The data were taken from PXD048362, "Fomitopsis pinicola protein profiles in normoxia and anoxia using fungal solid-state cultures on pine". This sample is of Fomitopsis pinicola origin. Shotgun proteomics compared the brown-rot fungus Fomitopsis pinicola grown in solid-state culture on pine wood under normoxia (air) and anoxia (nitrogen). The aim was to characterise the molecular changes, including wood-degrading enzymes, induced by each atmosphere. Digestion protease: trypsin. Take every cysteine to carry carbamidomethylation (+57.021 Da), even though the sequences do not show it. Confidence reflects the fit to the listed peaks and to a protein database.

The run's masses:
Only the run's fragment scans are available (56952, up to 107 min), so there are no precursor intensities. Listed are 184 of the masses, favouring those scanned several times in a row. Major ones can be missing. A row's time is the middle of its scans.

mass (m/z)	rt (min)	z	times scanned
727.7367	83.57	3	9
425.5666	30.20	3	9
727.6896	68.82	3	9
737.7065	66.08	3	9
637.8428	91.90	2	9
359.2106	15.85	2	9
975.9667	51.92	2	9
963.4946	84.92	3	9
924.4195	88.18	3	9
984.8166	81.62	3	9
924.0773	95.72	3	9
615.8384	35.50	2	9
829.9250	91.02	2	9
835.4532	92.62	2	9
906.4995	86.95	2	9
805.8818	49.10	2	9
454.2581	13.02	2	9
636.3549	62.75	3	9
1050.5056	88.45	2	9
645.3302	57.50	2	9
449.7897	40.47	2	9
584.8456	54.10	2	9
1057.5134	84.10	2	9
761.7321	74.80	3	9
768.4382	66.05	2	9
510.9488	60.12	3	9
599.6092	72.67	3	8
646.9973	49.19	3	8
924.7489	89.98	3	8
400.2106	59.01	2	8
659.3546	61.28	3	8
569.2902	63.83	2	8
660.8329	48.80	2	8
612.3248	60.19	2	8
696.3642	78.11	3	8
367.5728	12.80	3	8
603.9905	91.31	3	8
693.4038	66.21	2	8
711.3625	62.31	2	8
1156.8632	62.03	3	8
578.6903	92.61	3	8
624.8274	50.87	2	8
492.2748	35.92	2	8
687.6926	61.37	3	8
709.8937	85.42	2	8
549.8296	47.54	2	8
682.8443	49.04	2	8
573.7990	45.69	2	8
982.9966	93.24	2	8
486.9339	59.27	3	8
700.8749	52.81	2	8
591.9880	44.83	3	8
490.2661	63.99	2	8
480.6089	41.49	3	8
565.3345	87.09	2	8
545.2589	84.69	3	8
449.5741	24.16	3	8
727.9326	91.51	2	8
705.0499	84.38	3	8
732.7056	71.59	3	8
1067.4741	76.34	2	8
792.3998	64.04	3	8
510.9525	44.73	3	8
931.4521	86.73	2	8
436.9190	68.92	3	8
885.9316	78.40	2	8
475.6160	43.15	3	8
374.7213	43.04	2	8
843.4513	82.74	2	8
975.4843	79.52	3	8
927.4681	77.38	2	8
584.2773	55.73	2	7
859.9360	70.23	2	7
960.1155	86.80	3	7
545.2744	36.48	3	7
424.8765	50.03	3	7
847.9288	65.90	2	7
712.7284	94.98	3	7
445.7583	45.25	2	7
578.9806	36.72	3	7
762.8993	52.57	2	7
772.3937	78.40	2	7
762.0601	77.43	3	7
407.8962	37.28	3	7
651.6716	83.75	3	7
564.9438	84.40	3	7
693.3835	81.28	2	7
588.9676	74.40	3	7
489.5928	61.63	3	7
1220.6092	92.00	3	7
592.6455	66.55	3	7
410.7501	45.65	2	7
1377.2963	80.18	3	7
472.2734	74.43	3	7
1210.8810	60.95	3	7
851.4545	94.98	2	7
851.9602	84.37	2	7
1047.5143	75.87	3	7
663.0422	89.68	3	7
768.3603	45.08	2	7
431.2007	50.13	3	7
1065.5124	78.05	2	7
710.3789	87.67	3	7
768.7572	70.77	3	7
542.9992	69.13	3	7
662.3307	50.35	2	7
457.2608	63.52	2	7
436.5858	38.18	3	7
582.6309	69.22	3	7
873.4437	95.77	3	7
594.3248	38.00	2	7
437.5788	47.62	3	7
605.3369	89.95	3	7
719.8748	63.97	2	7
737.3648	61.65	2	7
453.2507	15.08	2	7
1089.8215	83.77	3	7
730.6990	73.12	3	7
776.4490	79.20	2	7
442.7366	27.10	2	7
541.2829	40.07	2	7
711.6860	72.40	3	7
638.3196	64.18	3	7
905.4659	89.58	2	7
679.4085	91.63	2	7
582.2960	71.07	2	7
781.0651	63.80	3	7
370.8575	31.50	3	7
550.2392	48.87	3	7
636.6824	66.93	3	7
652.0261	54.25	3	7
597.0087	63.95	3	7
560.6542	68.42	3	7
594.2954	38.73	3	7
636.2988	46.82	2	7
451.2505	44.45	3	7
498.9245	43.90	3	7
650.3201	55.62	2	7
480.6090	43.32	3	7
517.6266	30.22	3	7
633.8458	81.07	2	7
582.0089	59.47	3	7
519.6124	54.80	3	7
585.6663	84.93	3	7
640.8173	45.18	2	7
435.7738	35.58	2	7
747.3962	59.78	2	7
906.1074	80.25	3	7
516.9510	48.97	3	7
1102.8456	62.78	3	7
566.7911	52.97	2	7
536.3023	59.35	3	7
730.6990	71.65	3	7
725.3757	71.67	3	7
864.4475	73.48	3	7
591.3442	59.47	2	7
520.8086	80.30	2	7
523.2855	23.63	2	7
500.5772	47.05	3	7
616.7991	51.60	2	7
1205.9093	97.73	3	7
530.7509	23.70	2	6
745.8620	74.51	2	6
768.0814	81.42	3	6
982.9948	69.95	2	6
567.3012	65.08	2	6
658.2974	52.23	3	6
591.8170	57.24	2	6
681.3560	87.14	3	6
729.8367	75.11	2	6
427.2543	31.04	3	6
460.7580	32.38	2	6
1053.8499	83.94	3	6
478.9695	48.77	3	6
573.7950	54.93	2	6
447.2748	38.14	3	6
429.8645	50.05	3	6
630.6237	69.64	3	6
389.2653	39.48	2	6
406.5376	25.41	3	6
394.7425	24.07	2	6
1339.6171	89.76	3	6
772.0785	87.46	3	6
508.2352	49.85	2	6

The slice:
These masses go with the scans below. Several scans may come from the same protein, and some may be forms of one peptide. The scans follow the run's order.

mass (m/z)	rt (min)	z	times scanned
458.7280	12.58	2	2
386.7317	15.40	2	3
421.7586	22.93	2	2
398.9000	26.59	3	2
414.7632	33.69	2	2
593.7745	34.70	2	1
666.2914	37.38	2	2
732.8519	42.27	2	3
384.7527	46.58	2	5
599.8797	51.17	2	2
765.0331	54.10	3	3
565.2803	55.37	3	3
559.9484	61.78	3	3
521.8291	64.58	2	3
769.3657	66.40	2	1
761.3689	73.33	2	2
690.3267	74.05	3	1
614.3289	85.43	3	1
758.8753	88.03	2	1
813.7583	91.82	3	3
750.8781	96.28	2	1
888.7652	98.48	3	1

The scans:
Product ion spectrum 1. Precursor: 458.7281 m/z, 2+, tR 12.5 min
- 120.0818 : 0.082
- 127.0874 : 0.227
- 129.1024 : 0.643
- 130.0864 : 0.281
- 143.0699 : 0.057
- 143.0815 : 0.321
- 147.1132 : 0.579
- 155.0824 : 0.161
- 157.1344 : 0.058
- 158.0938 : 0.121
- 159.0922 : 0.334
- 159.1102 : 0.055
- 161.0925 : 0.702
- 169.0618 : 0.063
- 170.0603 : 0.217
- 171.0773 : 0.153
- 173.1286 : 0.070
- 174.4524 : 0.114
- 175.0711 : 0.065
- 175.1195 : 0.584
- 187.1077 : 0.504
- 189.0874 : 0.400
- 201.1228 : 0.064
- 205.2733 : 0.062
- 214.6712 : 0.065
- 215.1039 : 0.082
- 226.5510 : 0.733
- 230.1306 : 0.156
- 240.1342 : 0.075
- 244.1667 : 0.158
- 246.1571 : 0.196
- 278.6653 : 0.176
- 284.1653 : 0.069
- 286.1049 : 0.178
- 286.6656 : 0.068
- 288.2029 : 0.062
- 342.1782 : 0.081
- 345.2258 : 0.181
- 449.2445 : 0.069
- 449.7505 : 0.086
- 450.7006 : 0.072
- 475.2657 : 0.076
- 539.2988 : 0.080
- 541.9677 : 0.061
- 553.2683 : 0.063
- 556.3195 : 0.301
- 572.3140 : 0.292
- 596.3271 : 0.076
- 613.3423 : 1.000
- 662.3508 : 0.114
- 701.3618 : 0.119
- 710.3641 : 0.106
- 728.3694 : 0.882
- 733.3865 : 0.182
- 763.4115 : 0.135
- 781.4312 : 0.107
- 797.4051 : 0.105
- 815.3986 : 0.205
Candidate: TSDGPNGIR
Estimated probability: 0.99
Source protein: beta-glucosidase (FOMPIDRAFT_80649, S8DU32, Fomitopsis schrenkii)
Matched peaks: y6+ 613.3423, y7+ 728.3694, a2+ 161.0925, y1+ 175.1195, b2+ 189.0874, y5+ 556.3195, GP-CO internal 127.0874, y8+ 815.3986, y3+ 345.2258, b3-H2O+ 286.1049, y5++ 278.6653, GP internal 155.0824, b2-H2O+ 171.0773, y1-NH3+ 158.0938, y7-H2O+ 710.3641, y5-NH3+ 539.2988, y2+ 288.2029

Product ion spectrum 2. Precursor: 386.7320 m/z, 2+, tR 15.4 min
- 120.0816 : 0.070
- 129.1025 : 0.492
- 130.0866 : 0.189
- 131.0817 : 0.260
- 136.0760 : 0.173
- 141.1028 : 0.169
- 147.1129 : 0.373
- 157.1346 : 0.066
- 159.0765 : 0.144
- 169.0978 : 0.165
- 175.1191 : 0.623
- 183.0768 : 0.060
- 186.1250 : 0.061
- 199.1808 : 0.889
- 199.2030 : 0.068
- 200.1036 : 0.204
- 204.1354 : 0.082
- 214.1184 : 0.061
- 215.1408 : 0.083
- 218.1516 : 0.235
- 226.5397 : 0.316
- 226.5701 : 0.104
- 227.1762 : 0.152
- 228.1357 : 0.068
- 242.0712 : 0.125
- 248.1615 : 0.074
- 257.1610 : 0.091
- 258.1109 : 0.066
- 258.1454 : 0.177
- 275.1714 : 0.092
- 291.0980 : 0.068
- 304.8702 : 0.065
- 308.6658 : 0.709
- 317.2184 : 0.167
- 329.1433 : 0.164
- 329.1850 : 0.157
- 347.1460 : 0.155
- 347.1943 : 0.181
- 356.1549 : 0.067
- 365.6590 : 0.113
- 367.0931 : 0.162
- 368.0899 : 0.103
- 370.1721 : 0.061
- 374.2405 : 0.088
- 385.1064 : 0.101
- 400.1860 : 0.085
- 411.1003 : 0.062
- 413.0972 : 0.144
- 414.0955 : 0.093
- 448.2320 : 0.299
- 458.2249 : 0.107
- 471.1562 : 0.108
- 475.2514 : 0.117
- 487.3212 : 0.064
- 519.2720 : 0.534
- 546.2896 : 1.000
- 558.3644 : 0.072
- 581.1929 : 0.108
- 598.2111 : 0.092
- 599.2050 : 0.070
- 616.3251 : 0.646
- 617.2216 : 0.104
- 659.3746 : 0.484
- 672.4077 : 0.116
Candidate: LLAQEAK
Estimated probability: 0.98
Source protein: beta-glucosidase (FOMPIDRAFT_80649, S8DU32, Fomitopsis schrenkii)
Matched peaks: y5+ 546.2896, a2+ 199.1808, y1-H2O+ 129.1025, y6+ 659.3746, y1+ 147.1129, y2+ 218.1516, y1-NH3+ 130.0866, y3+ 347.1943, y3-H2O+ 329.1850, b2+ 227.1762, y4+ 475.2514, y4-NH3+ 458.2249, AQEA internal 400.1860

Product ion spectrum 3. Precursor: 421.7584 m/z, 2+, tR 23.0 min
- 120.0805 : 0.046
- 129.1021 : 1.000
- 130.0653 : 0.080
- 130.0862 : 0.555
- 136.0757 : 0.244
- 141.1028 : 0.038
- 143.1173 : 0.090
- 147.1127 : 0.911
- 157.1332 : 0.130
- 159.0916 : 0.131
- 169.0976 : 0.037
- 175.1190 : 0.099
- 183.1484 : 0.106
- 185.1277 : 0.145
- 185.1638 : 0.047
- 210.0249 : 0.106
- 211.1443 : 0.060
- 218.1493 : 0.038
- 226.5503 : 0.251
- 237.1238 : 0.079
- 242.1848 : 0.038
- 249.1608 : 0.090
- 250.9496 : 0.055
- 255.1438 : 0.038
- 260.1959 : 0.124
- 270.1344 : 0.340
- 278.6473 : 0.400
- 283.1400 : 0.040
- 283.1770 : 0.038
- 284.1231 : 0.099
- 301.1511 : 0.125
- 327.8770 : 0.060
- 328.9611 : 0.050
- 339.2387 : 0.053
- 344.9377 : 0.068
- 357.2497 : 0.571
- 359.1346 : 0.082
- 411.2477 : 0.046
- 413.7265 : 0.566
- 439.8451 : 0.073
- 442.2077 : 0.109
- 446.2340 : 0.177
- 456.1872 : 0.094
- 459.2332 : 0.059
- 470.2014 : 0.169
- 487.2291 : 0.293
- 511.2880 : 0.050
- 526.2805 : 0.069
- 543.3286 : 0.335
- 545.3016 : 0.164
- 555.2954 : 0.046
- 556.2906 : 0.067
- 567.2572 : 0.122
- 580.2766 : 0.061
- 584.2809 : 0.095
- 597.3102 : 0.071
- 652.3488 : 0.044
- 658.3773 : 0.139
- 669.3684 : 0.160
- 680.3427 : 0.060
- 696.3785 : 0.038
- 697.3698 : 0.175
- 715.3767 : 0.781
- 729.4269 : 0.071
Candidate: IAIVGGNAK
Estimated probability: 0.90
Source protein: beta-glucosidase (FOMPIDRAFT_80649, S8DU32, Fomitopsis schrenkii)
Matched peaks: y1-H2O+ 129.1021, y1+ 147.1127, y1-NH3+ 130.0862, y5+ 446.2340, y6+ 545.3016, b2+ 185.1277, a2+ 157.1332, y8+ 729.4269, y2+ 218.1493
Likely co-fragmented peptide: KGDWPLK (2+, m/z 422.24): y2+ 260.1959, b3+ 301.1511, y3+ 357.2497, b4+ 487.2291, y4+ 543.3286, b5+ 584.2809, y6+ 715.3767

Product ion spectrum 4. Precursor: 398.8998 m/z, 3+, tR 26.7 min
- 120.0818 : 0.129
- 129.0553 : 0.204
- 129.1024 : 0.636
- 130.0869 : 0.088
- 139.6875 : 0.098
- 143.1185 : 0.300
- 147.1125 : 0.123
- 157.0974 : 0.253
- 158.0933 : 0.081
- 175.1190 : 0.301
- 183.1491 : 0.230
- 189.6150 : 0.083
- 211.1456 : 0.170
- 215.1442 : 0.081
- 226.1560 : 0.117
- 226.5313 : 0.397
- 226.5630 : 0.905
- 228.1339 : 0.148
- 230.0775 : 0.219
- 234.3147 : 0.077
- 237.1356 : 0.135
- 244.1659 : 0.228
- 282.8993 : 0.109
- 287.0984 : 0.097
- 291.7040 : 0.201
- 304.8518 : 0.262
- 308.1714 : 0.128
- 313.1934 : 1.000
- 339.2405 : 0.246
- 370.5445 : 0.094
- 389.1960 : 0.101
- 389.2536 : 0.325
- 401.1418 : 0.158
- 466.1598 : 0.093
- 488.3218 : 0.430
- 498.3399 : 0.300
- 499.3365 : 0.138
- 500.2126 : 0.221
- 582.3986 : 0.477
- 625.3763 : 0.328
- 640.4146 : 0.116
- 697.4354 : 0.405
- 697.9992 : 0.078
Candidate: NDGNVLPLKPK
Estimated probability: 0.99
Source protein: beta-glucosidase (FOMPIDRAFT_80649, S8DU32, Fomitopsis schrenkii)
Matched peaks: y1-H2O+ 129.1024, y5+ 582.3986, y2+ 244.1659, b5+ 500.2126, b2+ 230.0775, y5++ 291.7040, b4+ 401.1418, y1+ 147.1125, y2-H2O+ 226.1560, b3+ 287.0984, y1-NH3+ 130.0869

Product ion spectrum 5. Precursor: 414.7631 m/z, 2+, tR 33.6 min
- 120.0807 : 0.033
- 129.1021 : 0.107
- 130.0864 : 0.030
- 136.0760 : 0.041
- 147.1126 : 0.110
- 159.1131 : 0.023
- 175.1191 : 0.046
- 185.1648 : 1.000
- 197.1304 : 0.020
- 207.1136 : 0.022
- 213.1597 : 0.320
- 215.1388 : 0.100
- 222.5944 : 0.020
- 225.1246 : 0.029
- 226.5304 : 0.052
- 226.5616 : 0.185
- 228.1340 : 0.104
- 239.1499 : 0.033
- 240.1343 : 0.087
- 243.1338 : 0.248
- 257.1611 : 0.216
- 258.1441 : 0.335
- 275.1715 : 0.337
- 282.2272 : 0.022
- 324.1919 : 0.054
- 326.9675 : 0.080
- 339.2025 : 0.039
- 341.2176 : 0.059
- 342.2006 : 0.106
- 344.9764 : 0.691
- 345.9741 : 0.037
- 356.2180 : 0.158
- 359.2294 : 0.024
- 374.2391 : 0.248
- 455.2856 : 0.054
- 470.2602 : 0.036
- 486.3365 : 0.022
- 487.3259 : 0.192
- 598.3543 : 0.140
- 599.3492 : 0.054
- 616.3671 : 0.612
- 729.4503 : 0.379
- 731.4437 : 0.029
Candidate: VLELVQK
Estimated probability: 0.99
Source protein: beta-glucosidase (FOMPIDRAFT_80649, S8DU32, Fomitopsis schrenkii)
Matched peaks: a2+ 185.1648, y5+ 616.3671, y6+ 729.4503, y2+ 275.1715, y2-NH3+ 258.1441, b2+ 213.1597, LE internal 243.1338, y3+ 374.2391, y2-H2O+ 257.1611, y4+ 487.3259, LEL internal 356.2180, y5-H2O+ 598.3543, y1+ 147.1126, y1-H2O+ 129.1021, b3+ 342.2006, VQ internal 228.1340, LE-CO internal 215.1388, LVQ internal 341.2176, b4+ 455.2856, b3-H2O+ 324.1919, ELVQ internal 470.2602, y1-NH3+ 130.0864, LE-H2O internal 225.1246

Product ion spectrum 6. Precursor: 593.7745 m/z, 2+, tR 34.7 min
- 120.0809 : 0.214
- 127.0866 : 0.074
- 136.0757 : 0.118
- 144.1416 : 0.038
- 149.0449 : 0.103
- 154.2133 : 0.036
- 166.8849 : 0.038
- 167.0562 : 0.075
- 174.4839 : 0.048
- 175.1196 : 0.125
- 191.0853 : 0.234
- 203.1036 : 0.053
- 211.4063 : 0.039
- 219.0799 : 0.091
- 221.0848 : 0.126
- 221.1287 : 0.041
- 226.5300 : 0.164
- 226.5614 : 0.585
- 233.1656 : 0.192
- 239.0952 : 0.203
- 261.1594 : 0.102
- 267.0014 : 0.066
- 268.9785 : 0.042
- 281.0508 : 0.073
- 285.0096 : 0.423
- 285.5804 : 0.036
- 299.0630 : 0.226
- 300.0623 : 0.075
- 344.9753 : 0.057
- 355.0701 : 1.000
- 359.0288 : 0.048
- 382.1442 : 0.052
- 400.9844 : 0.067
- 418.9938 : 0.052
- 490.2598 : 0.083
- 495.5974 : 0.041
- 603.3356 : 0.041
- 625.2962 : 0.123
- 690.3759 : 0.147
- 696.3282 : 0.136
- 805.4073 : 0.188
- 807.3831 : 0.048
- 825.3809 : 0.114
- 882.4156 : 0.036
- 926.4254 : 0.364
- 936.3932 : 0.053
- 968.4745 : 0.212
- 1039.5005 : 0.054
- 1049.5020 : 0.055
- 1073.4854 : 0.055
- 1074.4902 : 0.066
Candidate: M[Oxidation]AYDSIVSER
Estimated probability: 0.99
Source protein: beta-glucosidase (FOMPIDRAFT_80649, S8DU32, Fomitopsis schrenkii)
Matched peaks: a2+ 191.0853, y8+ 968.4745, y7+ 805.4073, y6+ 690.3759, y1+ 175.1196, Imm-Y 136.0757, b2+ 219.0799, y4+ 490.2598, y9+ 1039.5005, b3+ 382.1442, y5+ 603.3356
Likely co-fragmented peptide: IFTEAGETYR (2+, m/z 593.79): b2+ 261.1594, y5+ 625.2962, y6+ 696.3282, y8+ 926.4254, y9+ 1073.4854

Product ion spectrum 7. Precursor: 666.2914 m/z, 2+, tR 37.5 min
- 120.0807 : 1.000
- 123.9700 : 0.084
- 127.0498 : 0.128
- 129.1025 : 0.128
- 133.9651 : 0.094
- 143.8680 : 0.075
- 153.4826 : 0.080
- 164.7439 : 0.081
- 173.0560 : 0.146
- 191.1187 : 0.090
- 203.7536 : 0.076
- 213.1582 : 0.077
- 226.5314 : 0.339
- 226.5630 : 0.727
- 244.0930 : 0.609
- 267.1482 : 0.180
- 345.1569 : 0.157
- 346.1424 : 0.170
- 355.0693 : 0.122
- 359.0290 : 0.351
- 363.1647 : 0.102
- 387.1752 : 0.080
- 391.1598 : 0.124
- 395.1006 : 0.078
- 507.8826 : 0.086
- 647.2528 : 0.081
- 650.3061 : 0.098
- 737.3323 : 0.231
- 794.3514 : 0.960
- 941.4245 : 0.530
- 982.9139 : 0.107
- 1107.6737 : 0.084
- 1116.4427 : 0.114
Candidate: GDAFFGSGSTEEK
Estimated probability: 0.99
Source protein: beta-glucosidase (FOMPIDRAFT_80649, S8DU32, Fomitopsis schrenkii)
Matched peaks: Imm-F 120.0807, y8+ 794.3514, b3+ 244.0930, y9+ 941.4245, y7+ 737.3323, b2+ 173.0560, y1-H2O+ 129.1025, b4+ 391.1598, a4+ 363.1647, y6+ 650.3061

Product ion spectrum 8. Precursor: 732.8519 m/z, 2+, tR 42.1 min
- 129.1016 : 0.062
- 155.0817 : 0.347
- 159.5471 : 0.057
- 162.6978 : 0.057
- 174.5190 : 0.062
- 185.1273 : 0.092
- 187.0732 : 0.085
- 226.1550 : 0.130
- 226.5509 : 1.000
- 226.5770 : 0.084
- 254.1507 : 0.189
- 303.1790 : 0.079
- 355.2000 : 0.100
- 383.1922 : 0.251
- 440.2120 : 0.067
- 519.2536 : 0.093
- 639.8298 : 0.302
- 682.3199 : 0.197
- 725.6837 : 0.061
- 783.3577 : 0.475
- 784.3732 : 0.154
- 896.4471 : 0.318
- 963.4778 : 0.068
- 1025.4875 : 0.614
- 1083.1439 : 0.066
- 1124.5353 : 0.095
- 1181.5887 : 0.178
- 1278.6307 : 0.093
Candidate: ADPGVEITYSEGAR
Estimated probability: 0.99
Source protein: beta-glucosidase (FOMPIDRAFT_80649, S8DU32, Fomitopsis schrenkii)
Matched peaks: y9+ 1025.4875, y7+ 783.3577, PG internal 155.0817, y8+ 896.4471, y12++ 639.8298, PGVE internal 383.1922, y6+ 682.3199, PGV internal 254.1507, y11+ 1181.5887, y5+ 519.2536, y12+ 1278.6307, b2+ 187.0732, y3+ 303.1790, b5+ 440.2120

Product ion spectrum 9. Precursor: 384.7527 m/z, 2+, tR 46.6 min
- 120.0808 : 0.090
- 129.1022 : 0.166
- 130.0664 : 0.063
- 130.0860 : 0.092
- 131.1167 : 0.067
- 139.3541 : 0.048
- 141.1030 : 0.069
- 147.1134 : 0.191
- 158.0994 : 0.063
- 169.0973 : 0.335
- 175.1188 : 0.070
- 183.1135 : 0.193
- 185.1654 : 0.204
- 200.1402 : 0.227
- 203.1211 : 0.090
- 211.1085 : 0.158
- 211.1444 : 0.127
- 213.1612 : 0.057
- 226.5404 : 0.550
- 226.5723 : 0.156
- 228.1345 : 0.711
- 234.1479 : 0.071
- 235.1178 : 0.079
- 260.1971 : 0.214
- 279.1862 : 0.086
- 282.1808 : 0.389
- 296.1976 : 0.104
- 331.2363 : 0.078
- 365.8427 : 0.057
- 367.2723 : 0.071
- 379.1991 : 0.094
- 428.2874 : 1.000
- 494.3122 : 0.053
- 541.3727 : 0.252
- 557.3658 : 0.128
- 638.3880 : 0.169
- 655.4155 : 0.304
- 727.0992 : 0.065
Candidate: LNIPAIK
Estimated probability: 0.95
Source protein: beta-glucosidase (FOMPIDRAFT_80649, S8DU32, Fomitopsis schrenkii)
Matched peaks: y4+ 428.2874, b2+ 228.1345, IPA internal 282.1808, PA internal 169.0973, y6+ 655.4155, y5+ 541.3727, a2+ 200.1402, y2+ 260.1971, y1+ 147.1134, y6-NH3+ 638.3880, y1-H2O+ 129.1022, b2-NH3+ 211.1085, IP internal 211.1444, y1-NH3+ 130.0860, y3+ 331.2363, PA-CO internal 141.1030

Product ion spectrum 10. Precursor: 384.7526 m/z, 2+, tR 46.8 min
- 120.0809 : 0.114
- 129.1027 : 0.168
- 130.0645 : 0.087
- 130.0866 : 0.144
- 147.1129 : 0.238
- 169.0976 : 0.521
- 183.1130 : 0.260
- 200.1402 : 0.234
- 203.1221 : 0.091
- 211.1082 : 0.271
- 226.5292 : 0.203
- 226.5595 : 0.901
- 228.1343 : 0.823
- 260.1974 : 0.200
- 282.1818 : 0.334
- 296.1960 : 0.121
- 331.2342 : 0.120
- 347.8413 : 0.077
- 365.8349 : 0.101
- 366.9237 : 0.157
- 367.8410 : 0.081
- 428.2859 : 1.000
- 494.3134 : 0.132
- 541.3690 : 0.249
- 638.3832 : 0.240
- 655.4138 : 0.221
Same precursor as scan 9 and at about the same time. The peaks in common include that scan's b2+, y1+, y2+, y3+, y4+, y5+ and y6+.
Candidate: LNIPAIK
Estimated probability: 0.95
Source protein: beta-glucosidase (FOMPIDRAFT_80649, S8DU32, Fomitopsis schrenkii)
Matched peaks: y4+ 428.2859, b2+ 228.1343, PA internal 169.0976, IPA internal 282.1818, b2-NH3+ 211.1082, y5+ 541.3690, y6-NH3+ 638.3832, y1+ 147.1129, a2+ 200.1402, y6+ 655.4138, y2+ 260.1974, y1-H2O+ 129.1027, y1-NH3+ 130.0866, y3+ 331.2342

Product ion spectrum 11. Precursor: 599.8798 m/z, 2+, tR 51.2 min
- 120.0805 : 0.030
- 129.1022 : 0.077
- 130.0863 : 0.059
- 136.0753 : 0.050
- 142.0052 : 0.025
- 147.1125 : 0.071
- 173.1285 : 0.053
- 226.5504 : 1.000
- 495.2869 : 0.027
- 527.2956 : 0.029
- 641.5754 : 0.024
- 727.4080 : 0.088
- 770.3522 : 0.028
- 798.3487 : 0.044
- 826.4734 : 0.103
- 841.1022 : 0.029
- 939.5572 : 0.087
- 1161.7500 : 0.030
Candidate: RLAADSIVLLK
Estimated probability: 0.99
Source protein: beta-glucosidase (FOMPIDRAFT_80649, S8DU32, Fomitopsis schrenkii)
Matched peaks: b8+ 826.4734, b7+ 727.4080, b9+ 939.5572, y1-H2O+ 129.1022, y1+ 147.1125, y1-NH3+ 130.0863, b5+ 527.2956

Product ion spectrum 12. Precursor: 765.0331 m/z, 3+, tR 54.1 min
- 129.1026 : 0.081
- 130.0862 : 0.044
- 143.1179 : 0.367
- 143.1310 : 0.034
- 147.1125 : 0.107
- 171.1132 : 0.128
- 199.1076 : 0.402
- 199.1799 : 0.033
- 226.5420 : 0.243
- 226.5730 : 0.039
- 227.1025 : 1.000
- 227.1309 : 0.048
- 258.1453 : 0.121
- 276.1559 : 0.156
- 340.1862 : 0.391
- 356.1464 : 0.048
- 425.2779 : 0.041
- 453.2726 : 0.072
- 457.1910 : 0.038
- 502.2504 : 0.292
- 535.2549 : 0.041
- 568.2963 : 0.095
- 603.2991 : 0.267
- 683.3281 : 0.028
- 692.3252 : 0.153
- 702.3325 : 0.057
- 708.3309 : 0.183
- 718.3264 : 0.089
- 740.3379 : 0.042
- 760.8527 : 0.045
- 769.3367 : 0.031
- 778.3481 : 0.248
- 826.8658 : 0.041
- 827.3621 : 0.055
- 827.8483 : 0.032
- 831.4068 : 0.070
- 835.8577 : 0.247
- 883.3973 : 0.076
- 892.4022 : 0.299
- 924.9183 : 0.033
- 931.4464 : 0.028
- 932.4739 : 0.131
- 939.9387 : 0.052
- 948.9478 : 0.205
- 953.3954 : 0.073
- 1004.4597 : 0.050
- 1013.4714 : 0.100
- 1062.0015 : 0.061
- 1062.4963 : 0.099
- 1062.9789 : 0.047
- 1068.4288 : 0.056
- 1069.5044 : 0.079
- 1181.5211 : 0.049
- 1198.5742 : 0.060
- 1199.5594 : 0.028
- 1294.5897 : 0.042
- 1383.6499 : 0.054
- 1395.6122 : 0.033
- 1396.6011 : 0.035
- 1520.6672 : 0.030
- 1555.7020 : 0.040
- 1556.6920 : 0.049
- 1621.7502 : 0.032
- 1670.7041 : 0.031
Candidate: AVPEILDGDGQEHTLDTPEEK
Estimated probability: 0.99
Source protein: beta-glucosidase (FOMPIDRAFT_80649, S8DU32, Fomitopsis schrenkii)
Matched peaks: PE internal 227.1025, TP internal 199.1076, PEI internal 340.1862, a2+ 143.1179, y16++ 892.4022, y4+ 502.2504, y5+ 603.2991, y14++ 778.3481, y15++ 835.8577, y17++ 948.9478, y19+++ 708.3309, y2+ 276.1559, y12++ 692.3252, y8+ 932.4739, b2+ 171.1132, y2-H2O+ 258.1453, y1+ 147.1125, y18++ 1013.4714, y19++ M+1 1062.4963, PEILD internal 568.2963, y6+ 718.3264, y1-H2O+ 129.1026, y9+ 1069.5044, y16-H2O++ 883.3973, PEIL internal 453.2726, y7+ 831.4068, y19++ 1062.0015, y10+ 1198.5742, y15-NH3++ 827.3621, y12+ 1383.6499, y17-H2O++ 939.9387, y18-H2O++ 1004.4597, y10-NH3+ 1181.5211, y14+ M+1 1556.6920, PEE internal 356.1464, y1-NH3+ 130.0862, y15-H2O++ 826.8658, y9++ 535.2549, y14+ 1555.7020, TPEE internal 457.1910, y14-H2O++ 769.3367, y15+ 1670.7041, y12-H2O++ 683.3281

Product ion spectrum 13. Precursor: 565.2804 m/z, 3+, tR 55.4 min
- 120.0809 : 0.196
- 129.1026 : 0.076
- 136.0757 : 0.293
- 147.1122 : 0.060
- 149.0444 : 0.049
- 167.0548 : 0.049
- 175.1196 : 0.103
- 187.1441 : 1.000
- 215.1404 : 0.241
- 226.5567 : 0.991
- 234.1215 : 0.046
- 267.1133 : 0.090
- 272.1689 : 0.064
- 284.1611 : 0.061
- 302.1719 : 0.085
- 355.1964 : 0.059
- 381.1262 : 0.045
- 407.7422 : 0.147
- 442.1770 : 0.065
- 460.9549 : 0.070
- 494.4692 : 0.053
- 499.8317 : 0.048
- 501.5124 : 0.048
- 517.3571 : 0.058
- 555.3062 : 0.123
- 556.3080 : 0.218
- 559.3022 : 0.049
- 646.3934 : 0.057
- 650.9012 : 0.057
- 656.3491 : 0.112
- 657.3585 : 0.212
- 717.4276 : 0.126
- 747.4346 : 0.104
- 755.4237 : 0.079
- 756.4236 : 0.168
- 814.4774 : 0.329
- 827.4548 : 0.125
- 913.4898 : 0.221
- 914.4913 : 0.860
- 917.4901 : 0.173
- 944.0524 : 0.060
Candidate: M[Oxidation]FFSTSYPAELTKR
Estimated probability: 0.90
Source protein: beta-glucosidase (FOMPIDRAFT_80649, S8DU32, Fomitopsis schrenkii)
Matched peaks: y7+ 814.4774, Imm-Y 136.0757, Imm-F 120.0809, y7++ 407.7422, y6+ 717.4276, y1+ 175.1196, a2+ 267.1133, b3+ 442.1770, y5+ 646.3934
Likely co-fragmented peptide: TLSAVTPWPR (2+, m/z 564.31): b2+ 215.1404, b3+ 302.1719, y4+ 555.3062, y5+ 656.3491, y6+ 755.4237, y8+ 913.4898

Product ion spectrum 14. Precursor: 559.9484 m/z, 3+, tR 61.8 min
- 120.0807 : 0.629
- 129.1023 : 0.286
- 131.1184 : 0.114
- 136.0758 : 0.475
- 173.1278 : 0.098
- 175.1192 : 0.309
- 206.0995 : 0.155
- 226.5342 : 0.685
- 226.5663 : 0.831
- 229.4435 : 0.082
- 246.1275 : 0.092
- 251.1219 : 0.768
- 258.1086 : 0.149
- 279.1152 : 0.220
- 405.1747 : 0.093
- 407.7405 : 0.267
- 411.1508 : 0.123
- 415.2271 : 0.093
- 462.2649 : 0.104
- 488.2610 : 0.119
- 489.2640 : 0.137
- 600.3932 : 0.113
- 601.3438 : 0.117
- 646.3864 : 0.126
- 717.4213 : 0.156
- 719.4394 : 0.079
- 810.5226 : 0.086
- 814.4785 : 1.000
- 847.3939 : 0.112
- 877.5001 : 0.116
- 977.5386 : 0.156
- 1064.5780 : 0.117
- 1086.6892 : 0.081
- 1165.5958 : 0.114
Against scan 13, the neutral mass is about 16.00 Da lighter. Recurring here: that scan's y1+, y5+, y6+, y7+ and y7++.
Candidate: MFFSTSYPAELTKR
Estimated probability: 0.99
Source protein: beta-glucosidase (FOMPIDRAFT_80649, S8DU32, Fomitopsis schrenkii)
Matched peaks: y7+ 814.4785, a2+ 251.1219, Imm-F 120.0807, Imm-Y 136.0758, y1+ 175.1192, y7++ 407.7405, b2+ 279.1152, y6+ 717.4213, y8+ 977.5386, y5+ 646.3864, y9+ 1064.5780

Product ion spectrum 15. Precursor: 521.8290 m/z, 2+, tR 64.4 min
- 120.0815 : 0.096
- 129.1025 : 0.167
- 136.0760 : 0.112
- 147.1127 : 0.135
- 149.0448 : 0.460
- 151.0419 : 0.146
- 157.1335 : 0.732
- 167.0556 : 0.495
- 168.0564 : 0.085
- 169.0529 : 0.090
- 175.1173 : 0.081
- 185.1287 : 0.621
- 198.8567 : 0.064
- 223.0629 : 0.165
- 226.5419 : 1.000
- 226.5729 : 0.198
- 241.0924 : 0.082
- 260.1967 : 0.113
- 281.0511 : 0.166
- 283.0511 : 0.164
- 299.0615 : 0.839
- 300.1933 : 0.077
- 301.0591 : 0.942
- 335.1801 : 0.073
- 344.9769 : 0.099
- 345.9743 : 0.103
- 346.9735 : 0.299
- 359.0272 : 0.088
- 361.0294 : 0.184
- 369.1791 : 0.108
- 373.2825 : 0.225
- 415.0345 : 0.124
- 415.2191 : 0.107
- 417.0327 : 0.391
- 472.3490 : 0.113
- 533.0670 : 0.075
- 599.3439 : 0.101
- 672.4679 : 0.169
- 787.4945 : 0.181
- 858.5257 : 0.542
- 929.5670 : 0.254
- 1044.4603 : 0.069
Candidate: LAADSIVLLK
Estimated probability: 0.99
Source protein: beta-glucosidase (FOMPIDRAFT_80649, S8DU32, Fomitopsis schrenkii)
Matched peaks: a2+ 157.1335, b2+ 185.1287, y8+ 858.5257, y9+ 929.5670, y3+ 373.2825, y7+ 787.4945, y6+ 672.4679, y1-H2O+ 129.1025, y1+ 147.1127, y2+ 260.1967, y4+ 472.3490, DSIV internal 415.2191, SIV internal 300.1933

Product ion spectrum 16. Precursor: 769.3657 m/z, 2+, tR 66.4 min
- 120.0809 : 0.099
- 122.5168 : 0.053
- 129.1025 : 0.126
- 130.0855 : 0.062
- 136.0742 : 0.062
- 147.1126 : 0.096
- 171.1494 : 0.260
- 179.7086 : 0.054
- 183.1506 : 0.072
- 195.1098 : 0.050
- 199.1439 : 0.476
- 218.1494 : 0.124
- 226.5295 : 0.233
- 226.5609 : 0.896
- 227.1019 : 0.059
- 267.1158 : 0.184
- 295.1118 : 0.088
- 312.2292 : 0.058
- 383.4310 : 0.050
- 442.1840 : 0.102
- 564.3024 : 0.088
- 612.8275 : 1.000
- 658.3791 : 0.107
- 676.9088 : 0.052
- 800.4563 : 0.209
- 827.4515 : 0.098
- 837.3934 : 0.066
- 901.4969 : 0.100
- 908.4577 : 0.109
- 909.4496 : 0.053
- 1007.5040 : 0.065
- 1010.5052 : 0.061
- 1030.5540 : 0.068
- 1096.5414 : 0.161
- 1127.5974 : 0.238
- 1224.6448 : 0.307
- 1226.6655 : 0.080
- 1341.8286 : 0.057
Candidate: M[Oxidation]FFSTSYPAELTK
Estimated probability: 0.90
Source protein: beta-glucosidase (FOMPIDRAFT_80649, S8DU32, Fomitopsis schrenkii)
Matched peaks: a2+ 267.1158, y10+ 1096.5414, y1-H2O+ 129.1025, y8+ 908.4577, y6+ 658.3791, b3+ 442.1840, Imm-F 120.0809, y1+ 147.1126, b2+ 295.1118, Imm-Y 136.0742, y1-NH3+ 130.0855

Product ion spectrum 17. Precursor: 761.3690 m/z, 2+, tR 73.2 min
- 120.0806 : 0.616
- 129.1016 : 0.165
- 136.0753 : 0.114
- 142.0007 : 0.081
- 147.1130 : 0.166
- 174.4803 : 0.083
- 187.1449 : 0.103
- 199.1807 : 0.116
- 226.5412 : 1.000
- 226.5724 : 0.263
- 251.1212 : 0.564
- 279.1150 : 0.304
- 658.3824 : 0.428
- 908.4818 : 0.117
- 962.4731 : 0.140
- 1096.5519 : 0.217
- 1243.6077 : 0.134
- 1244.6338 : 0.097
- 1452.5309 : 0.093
Relative to scan 16, this peptide measures about 15.99 Da lighter. Shared peaks include scan 16's y1+, y6+ and y10+. Moved by the same mass: scan 16's b2+ to 279.1150.
Candidate: MFFSTSYPAELTK
Estimated probability: 0.90
Source protein: beta-glucosidase (FOMPIDRAFT_80649, S8DU32, Fomitopsis schrenkii)
Matched peaks: Imm-F 120.0806, a2+ 251.1212, y6+ 658.3824, b2+ 279.1150, y10+ 1096.5519, y1+ 147.1130, y1-H2O+ 129.1016, y11+ 1243.6077, y8+ 908.4818, Imm-Y 136.0753

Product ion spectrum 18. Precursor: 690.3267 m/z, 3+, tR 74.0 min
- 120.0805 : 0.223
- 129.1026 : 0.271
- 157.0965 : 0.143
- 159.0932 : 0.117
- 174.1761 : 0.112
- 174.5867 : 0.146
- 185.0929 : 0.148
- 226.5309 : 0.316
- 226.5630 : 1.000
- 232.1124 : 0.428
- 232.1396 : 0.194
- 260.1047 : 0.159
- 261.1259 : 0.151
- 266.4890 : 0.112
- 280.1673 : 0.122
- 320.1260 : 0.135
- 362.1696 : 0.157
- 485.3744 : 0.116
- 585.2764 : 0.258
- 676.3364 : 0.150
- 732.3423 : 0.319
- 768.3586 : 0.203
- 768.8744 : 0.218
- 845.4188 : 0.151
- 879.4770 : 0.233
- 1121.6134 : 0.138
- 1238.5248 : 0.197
Candidate: ATM[Oxidation]LTPSLDYDIFTHDGR
Estimated probability: 0.90
Source protein: beta-glucosidase (FOMPIDRAFT_80649, S8DU32, Fomitopsis schrenkii)
Matched peaks: y6+ 732.3423, y5+ 585.2764, Imm-F 120.0805, y13++ 768.3586, y10+ 1238.5248, y2+ 232.1396, y7+ 845.4188, b3+ 320.1260

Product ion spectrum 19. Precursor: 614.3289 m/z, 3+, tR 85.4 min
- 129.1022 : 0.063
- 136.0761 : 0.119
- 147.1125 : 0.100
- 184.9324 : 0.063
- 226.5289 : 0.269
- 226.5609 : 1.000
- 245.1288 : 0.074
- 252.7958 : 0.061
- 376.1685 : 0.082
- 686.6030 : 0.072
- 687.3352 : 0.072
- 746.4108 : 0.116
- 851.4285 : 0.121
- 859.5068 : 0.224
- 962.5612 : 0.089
Candidate: ALREIYLMPFMISEK
Estimated probability: 0.90
Source protein: beta-glucosidase (FOMPIDRAFT_80649, S8DU32, Fomitopsis schrenkii)
Matched peaks: b7+ 859.5068, y7+ 851.4285, Imm-Y 136.0761, b6+ 746.4108, y1+ 147.1125, MPF internal 376.1685, y1-H2O+ 129.1022

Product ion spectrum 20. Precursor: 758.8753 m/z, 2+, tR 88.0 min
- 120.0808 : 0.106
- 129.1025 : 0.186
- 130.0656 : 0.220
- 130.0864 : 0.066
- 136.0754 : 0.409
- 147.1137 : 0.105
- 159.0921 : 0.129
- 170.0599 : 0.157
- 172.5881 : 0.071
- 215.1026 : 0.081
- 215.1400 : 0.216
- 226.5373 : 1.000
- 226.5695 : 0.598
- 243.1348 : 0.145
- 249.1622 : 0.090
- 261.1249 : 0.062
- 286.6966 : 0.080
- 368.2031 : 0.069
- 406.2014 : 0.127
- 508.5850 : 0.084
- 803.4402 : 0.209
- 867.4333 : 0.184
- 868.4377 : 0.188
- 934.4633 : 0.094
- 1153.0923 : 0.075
Candidate: EIYLMPFM[Oxidation]ISEK
Estimated probability: 0.85
Next best: none of these, 0.15
Source protein: beta-glucosidase (FOMPIDRAFT_80649, S8DU32, Fomitopsis schrenkii)
Matched peaks: Imm-Y 136.0754, a2+ 215.1400, y7+ M+1 868.4377, y1-H2O+ 129.1025, y7+ 867.4333, b2+ 243.1348, b3+ 406.2014, Imm-F 120.0808, y1+ 147.1137, y1-NH3+ 130.0864

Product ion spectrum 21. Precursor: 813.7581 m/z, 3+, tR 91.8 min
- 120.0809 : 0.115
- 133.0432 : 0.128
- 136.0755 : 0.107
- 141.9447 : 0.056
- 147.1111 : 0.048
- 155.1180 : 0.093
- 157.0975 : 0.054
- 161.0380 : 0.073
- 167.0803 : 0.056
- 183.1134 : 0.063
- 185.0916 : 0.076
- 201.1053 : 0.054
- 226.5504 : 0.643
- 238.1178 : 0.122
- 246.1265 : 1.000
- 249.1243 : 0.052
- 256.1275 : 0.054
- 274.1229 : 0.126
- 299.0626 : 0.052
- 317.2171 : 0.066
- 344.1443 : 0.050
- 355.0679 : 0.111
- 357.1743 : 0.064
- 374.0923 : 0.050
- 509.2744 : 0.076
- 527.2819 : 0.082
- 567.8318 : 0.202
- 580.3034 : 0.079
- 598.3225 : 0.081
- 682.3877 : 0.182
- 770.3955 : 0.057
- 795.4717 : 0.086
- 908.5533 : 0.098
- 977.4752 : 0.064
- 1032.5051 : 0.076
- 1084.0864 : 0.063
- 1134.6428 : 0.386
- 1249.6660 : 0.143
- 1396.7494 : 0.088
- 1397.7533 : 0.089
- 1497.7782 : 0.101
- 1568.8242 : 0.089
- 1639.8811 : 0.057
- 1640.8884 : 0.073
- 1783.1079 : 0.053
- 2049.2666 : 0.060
Candidate: CLPSATGLAATFDPELIHEVGLK
Estimated probability: 0.99
Source protein: beta-glucosidase (FOMPIDRAFT_80649, S8DU32, Fomitopsis schrenkii)
Matched peaks: a2+ 246.1265, y10+ 1134.6428, y10++ 567.8318, y6+ 682.3877, y11+ 1249.6660, a1+ 133.0432, b2+ 274.1229, PSA-H2O internal 238.1178, Imm-F 120.0809, y13+ 1497.7782, y8+ 908.5533, y14+ 1568.8242, y12+ M+1 1397.7533, y12+ 1396.7494, y7+ 795.4717, PSATGL internal 527.2819, PS internal 185.0916, y15+ M+1 1640.8884, y3+ 317.2171, PSAT internal 357.1743, y15+ 1639.8811, PS-H2O internal 167.0803, VG internal 157.0975, PSA internal 256.1275, TF internal 249.1243, y1+ 147.1111

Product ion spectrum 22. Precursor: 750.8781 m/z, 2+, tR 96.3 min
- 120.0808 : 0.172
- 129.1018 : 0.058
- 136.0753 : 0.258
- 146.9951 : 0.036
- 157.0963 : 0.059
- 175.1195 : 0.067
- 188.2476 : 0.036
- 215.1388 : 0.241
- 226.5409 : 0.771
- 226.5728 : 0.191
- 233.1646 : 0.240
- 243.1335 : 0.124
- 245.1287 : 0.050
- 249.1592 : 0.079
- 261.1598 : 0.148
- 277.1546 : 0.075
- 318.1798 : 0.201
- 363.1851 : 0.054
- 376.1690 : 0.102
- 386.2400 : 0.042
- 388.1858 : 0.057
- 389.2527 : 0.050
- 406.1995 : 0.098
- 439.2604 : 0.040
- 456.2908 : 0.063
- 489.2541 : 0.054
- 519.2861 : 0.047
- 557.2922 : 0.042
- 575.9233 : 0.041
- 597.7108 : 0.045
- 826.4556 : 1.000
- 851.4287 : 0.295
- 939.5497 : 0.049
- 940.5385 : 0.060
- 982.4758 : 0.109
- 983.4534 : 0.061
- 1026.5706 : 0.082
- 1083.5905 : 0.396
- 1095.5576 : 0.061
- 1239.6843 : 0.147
Against scan 20, this peptide measures about 15.99 Da lighter. Recurring here: that scan's b2+ and b3+. Moved by the same mass: that scan's y7+ to 851.4287.
Candidate: EIYLMPFMISEK
Estimated probability: 0.90
Source protein: beta-glucosidase (FOMPIDRAFT_80649, S8DU32, Fomitopsis schrenkii)
Matched peaks: y7+ 851.4287, Imm-Y 136.0753, a2+ 215.1388, Imm-F 120.0808, b2+ 243.1335, y8+ 982.4758, MPF internal 376.1690, b3+ 406.1995, y9+ 1095.5576, y1-H2O+ 129.1018, b3-H2O+ 388.1858, y3+ 363.1851, LMPF internal 489.2541, b4+ 519.2861
Likely co-fragmented peptide: LFGVGSIPWSPLAR (2+, m/z 750.42): y1+ 175.1195, b2+ 261.1598, b3+ 318.1798, y4+ 456.2908, y7+ 826.4556, y9+ 1026.5706, y10+ 1083.5905, y12+ 1239.6843

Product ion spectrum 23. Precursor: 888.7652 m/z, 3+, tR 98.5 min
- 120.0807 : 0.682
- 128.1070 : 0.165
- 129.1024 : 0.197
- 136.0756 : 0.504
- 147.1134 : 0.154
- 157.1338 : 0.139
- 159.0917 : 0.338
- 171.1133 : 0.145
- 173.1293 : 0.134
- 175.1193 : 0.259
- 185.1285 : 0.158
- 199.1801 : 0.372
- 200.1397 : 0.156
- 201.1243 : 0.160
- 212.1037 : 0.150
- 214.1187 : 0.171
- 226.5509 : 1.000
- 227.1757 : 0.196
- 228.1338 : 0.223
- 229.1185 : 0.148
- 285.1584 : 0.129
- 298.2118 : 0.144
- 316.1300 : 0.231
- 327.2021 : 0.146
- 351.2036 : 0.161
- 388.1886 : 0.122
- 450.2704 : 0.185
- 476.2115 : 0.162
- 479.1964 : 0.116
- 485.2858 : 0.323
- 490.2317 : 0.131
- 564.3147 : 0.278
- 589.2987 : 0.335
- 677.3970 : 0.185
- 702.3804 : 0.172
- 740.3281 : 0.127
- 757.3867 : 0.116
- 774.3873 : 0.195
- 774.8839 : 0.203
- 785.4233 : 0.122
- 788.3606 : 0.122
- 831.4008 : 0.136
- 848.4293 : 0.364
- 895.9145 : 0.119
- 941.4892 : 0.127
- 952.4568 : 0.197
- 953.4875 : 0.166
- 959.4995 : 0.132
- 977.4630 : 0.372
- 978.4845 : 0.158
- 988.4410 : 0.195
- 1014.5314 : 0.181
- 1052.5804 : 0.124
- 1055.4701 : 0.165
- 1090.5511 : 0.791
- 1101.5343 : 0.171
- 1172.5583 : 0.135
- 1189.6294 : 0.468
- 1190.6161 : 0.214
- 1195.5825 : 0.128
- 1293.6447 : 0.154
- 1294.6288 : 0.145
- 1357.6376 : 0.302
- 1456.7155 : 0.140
Candidate: LASEADAVIAVVGLNADWETEGYDR
Estimated probability: 0.60
Next best: none of these, 0.40
Source protein: beta-glucosidase (FOMPIDRAFT_80649, S8DU32, Fomitopsis schrenkii), if the peptide is right
Matched peaks: Imm-Y 136.0756, Imm-W 159.0917, y1+ 175.1193, b2+ 185.1285, a2+ 157.1338, y6+ 740.3281, b10+ 941.4892, b8+ 757.3867

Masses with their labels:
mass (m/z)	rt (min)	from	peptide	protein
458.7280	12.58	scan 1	TSDGPNGIR	beta-glucosidase (S8DU32)
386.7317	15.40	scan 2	LLAQEAK	beta-glucosidase (S8DU32)
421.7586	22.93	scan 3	IAIVGGNAK	beta-glucosidase (S8DU32)
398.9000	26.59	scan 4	NDGNVLPLKPK	beta-glucosidase (S8DU32)
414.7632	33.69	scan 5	VLELVQK	beta-glucosidase (S8DU32)
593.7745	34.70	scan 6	M[Oxidation]AYDSIVSER	beta-glucosidase (S8DU32)
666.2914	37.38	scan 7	GDAFFGSGSTEEK	beta-glucosidase (S8DU32)
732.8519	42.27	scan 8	ADPGVEITYSEGAR	beta-glucosidase (S8DU32)
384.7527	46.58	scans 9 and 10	LNIPAIK	beta-glucosidase (S8DU32)
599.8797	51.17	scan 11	RLAADSIVLLK	beta-glucosidase (S8DU32)
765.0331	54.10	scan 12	AVPEILDGDGQEHTLDTPEEK	beta-glucosidase (S8DU32)
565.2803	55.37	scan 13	M[Oxidation]FFSTSYPAELTKR	beta-glucosidase (S8DU32)
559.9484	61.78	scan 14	MFFSTSYPAELTKR	beta-glucosidase (S8DU32)
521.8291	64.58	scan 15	LAADSIVLLK	beta-glucosidase (S8DU32)
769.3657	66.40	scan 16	M[Oxidation]FFSTSYPAELTK	beta-glucosidase (S8DU32)
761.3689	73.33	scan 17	MFFSTSYPAELTK	beta-glucosidase (S8DU32)
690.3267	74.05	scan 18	ATM[Oxidation]LTPSLDYDIFTHDGR	beta-glucosidase (S8DU32)
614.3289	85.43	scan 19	ALREIYLMPFMISEK	beta-glucosidase (S8DU32)
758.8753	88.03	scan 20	EIYLMPFM[Oxidation]ISEK	beta-glucosidase (S8DU32)
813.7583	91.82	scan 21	CLPSATGLAATFDPELIHEVGLK	beta-glucosidase (S8DU32)
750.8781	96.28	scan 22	EIYLMPFMISEK	beta-glucosidase (S8DU32)
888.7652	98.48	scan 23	LASEADAVIAVVGLNADWETEGYDR (uncertain)	beta-glucosidase (S8DU32), if the peptide is right

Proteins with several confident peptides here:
- Scans 1, 2, 3, 4, 5, 6, 7, 8, 9, 10, 11, 12, 13, 14, 15, 16, 17, 18, 19, 20, 21 and 22: 18 peptides of beta-glucosidase (FOMPIDRAFT_80649, S8DU32, Fomitopsis schrenkii). These scans cover residues 41-56, 68-97, 164-188, 283-289, 293-313, 318-339, 346-354, 385-416, 449-462 and 509-521 of its 862 residues. Scan 23 may belong here too.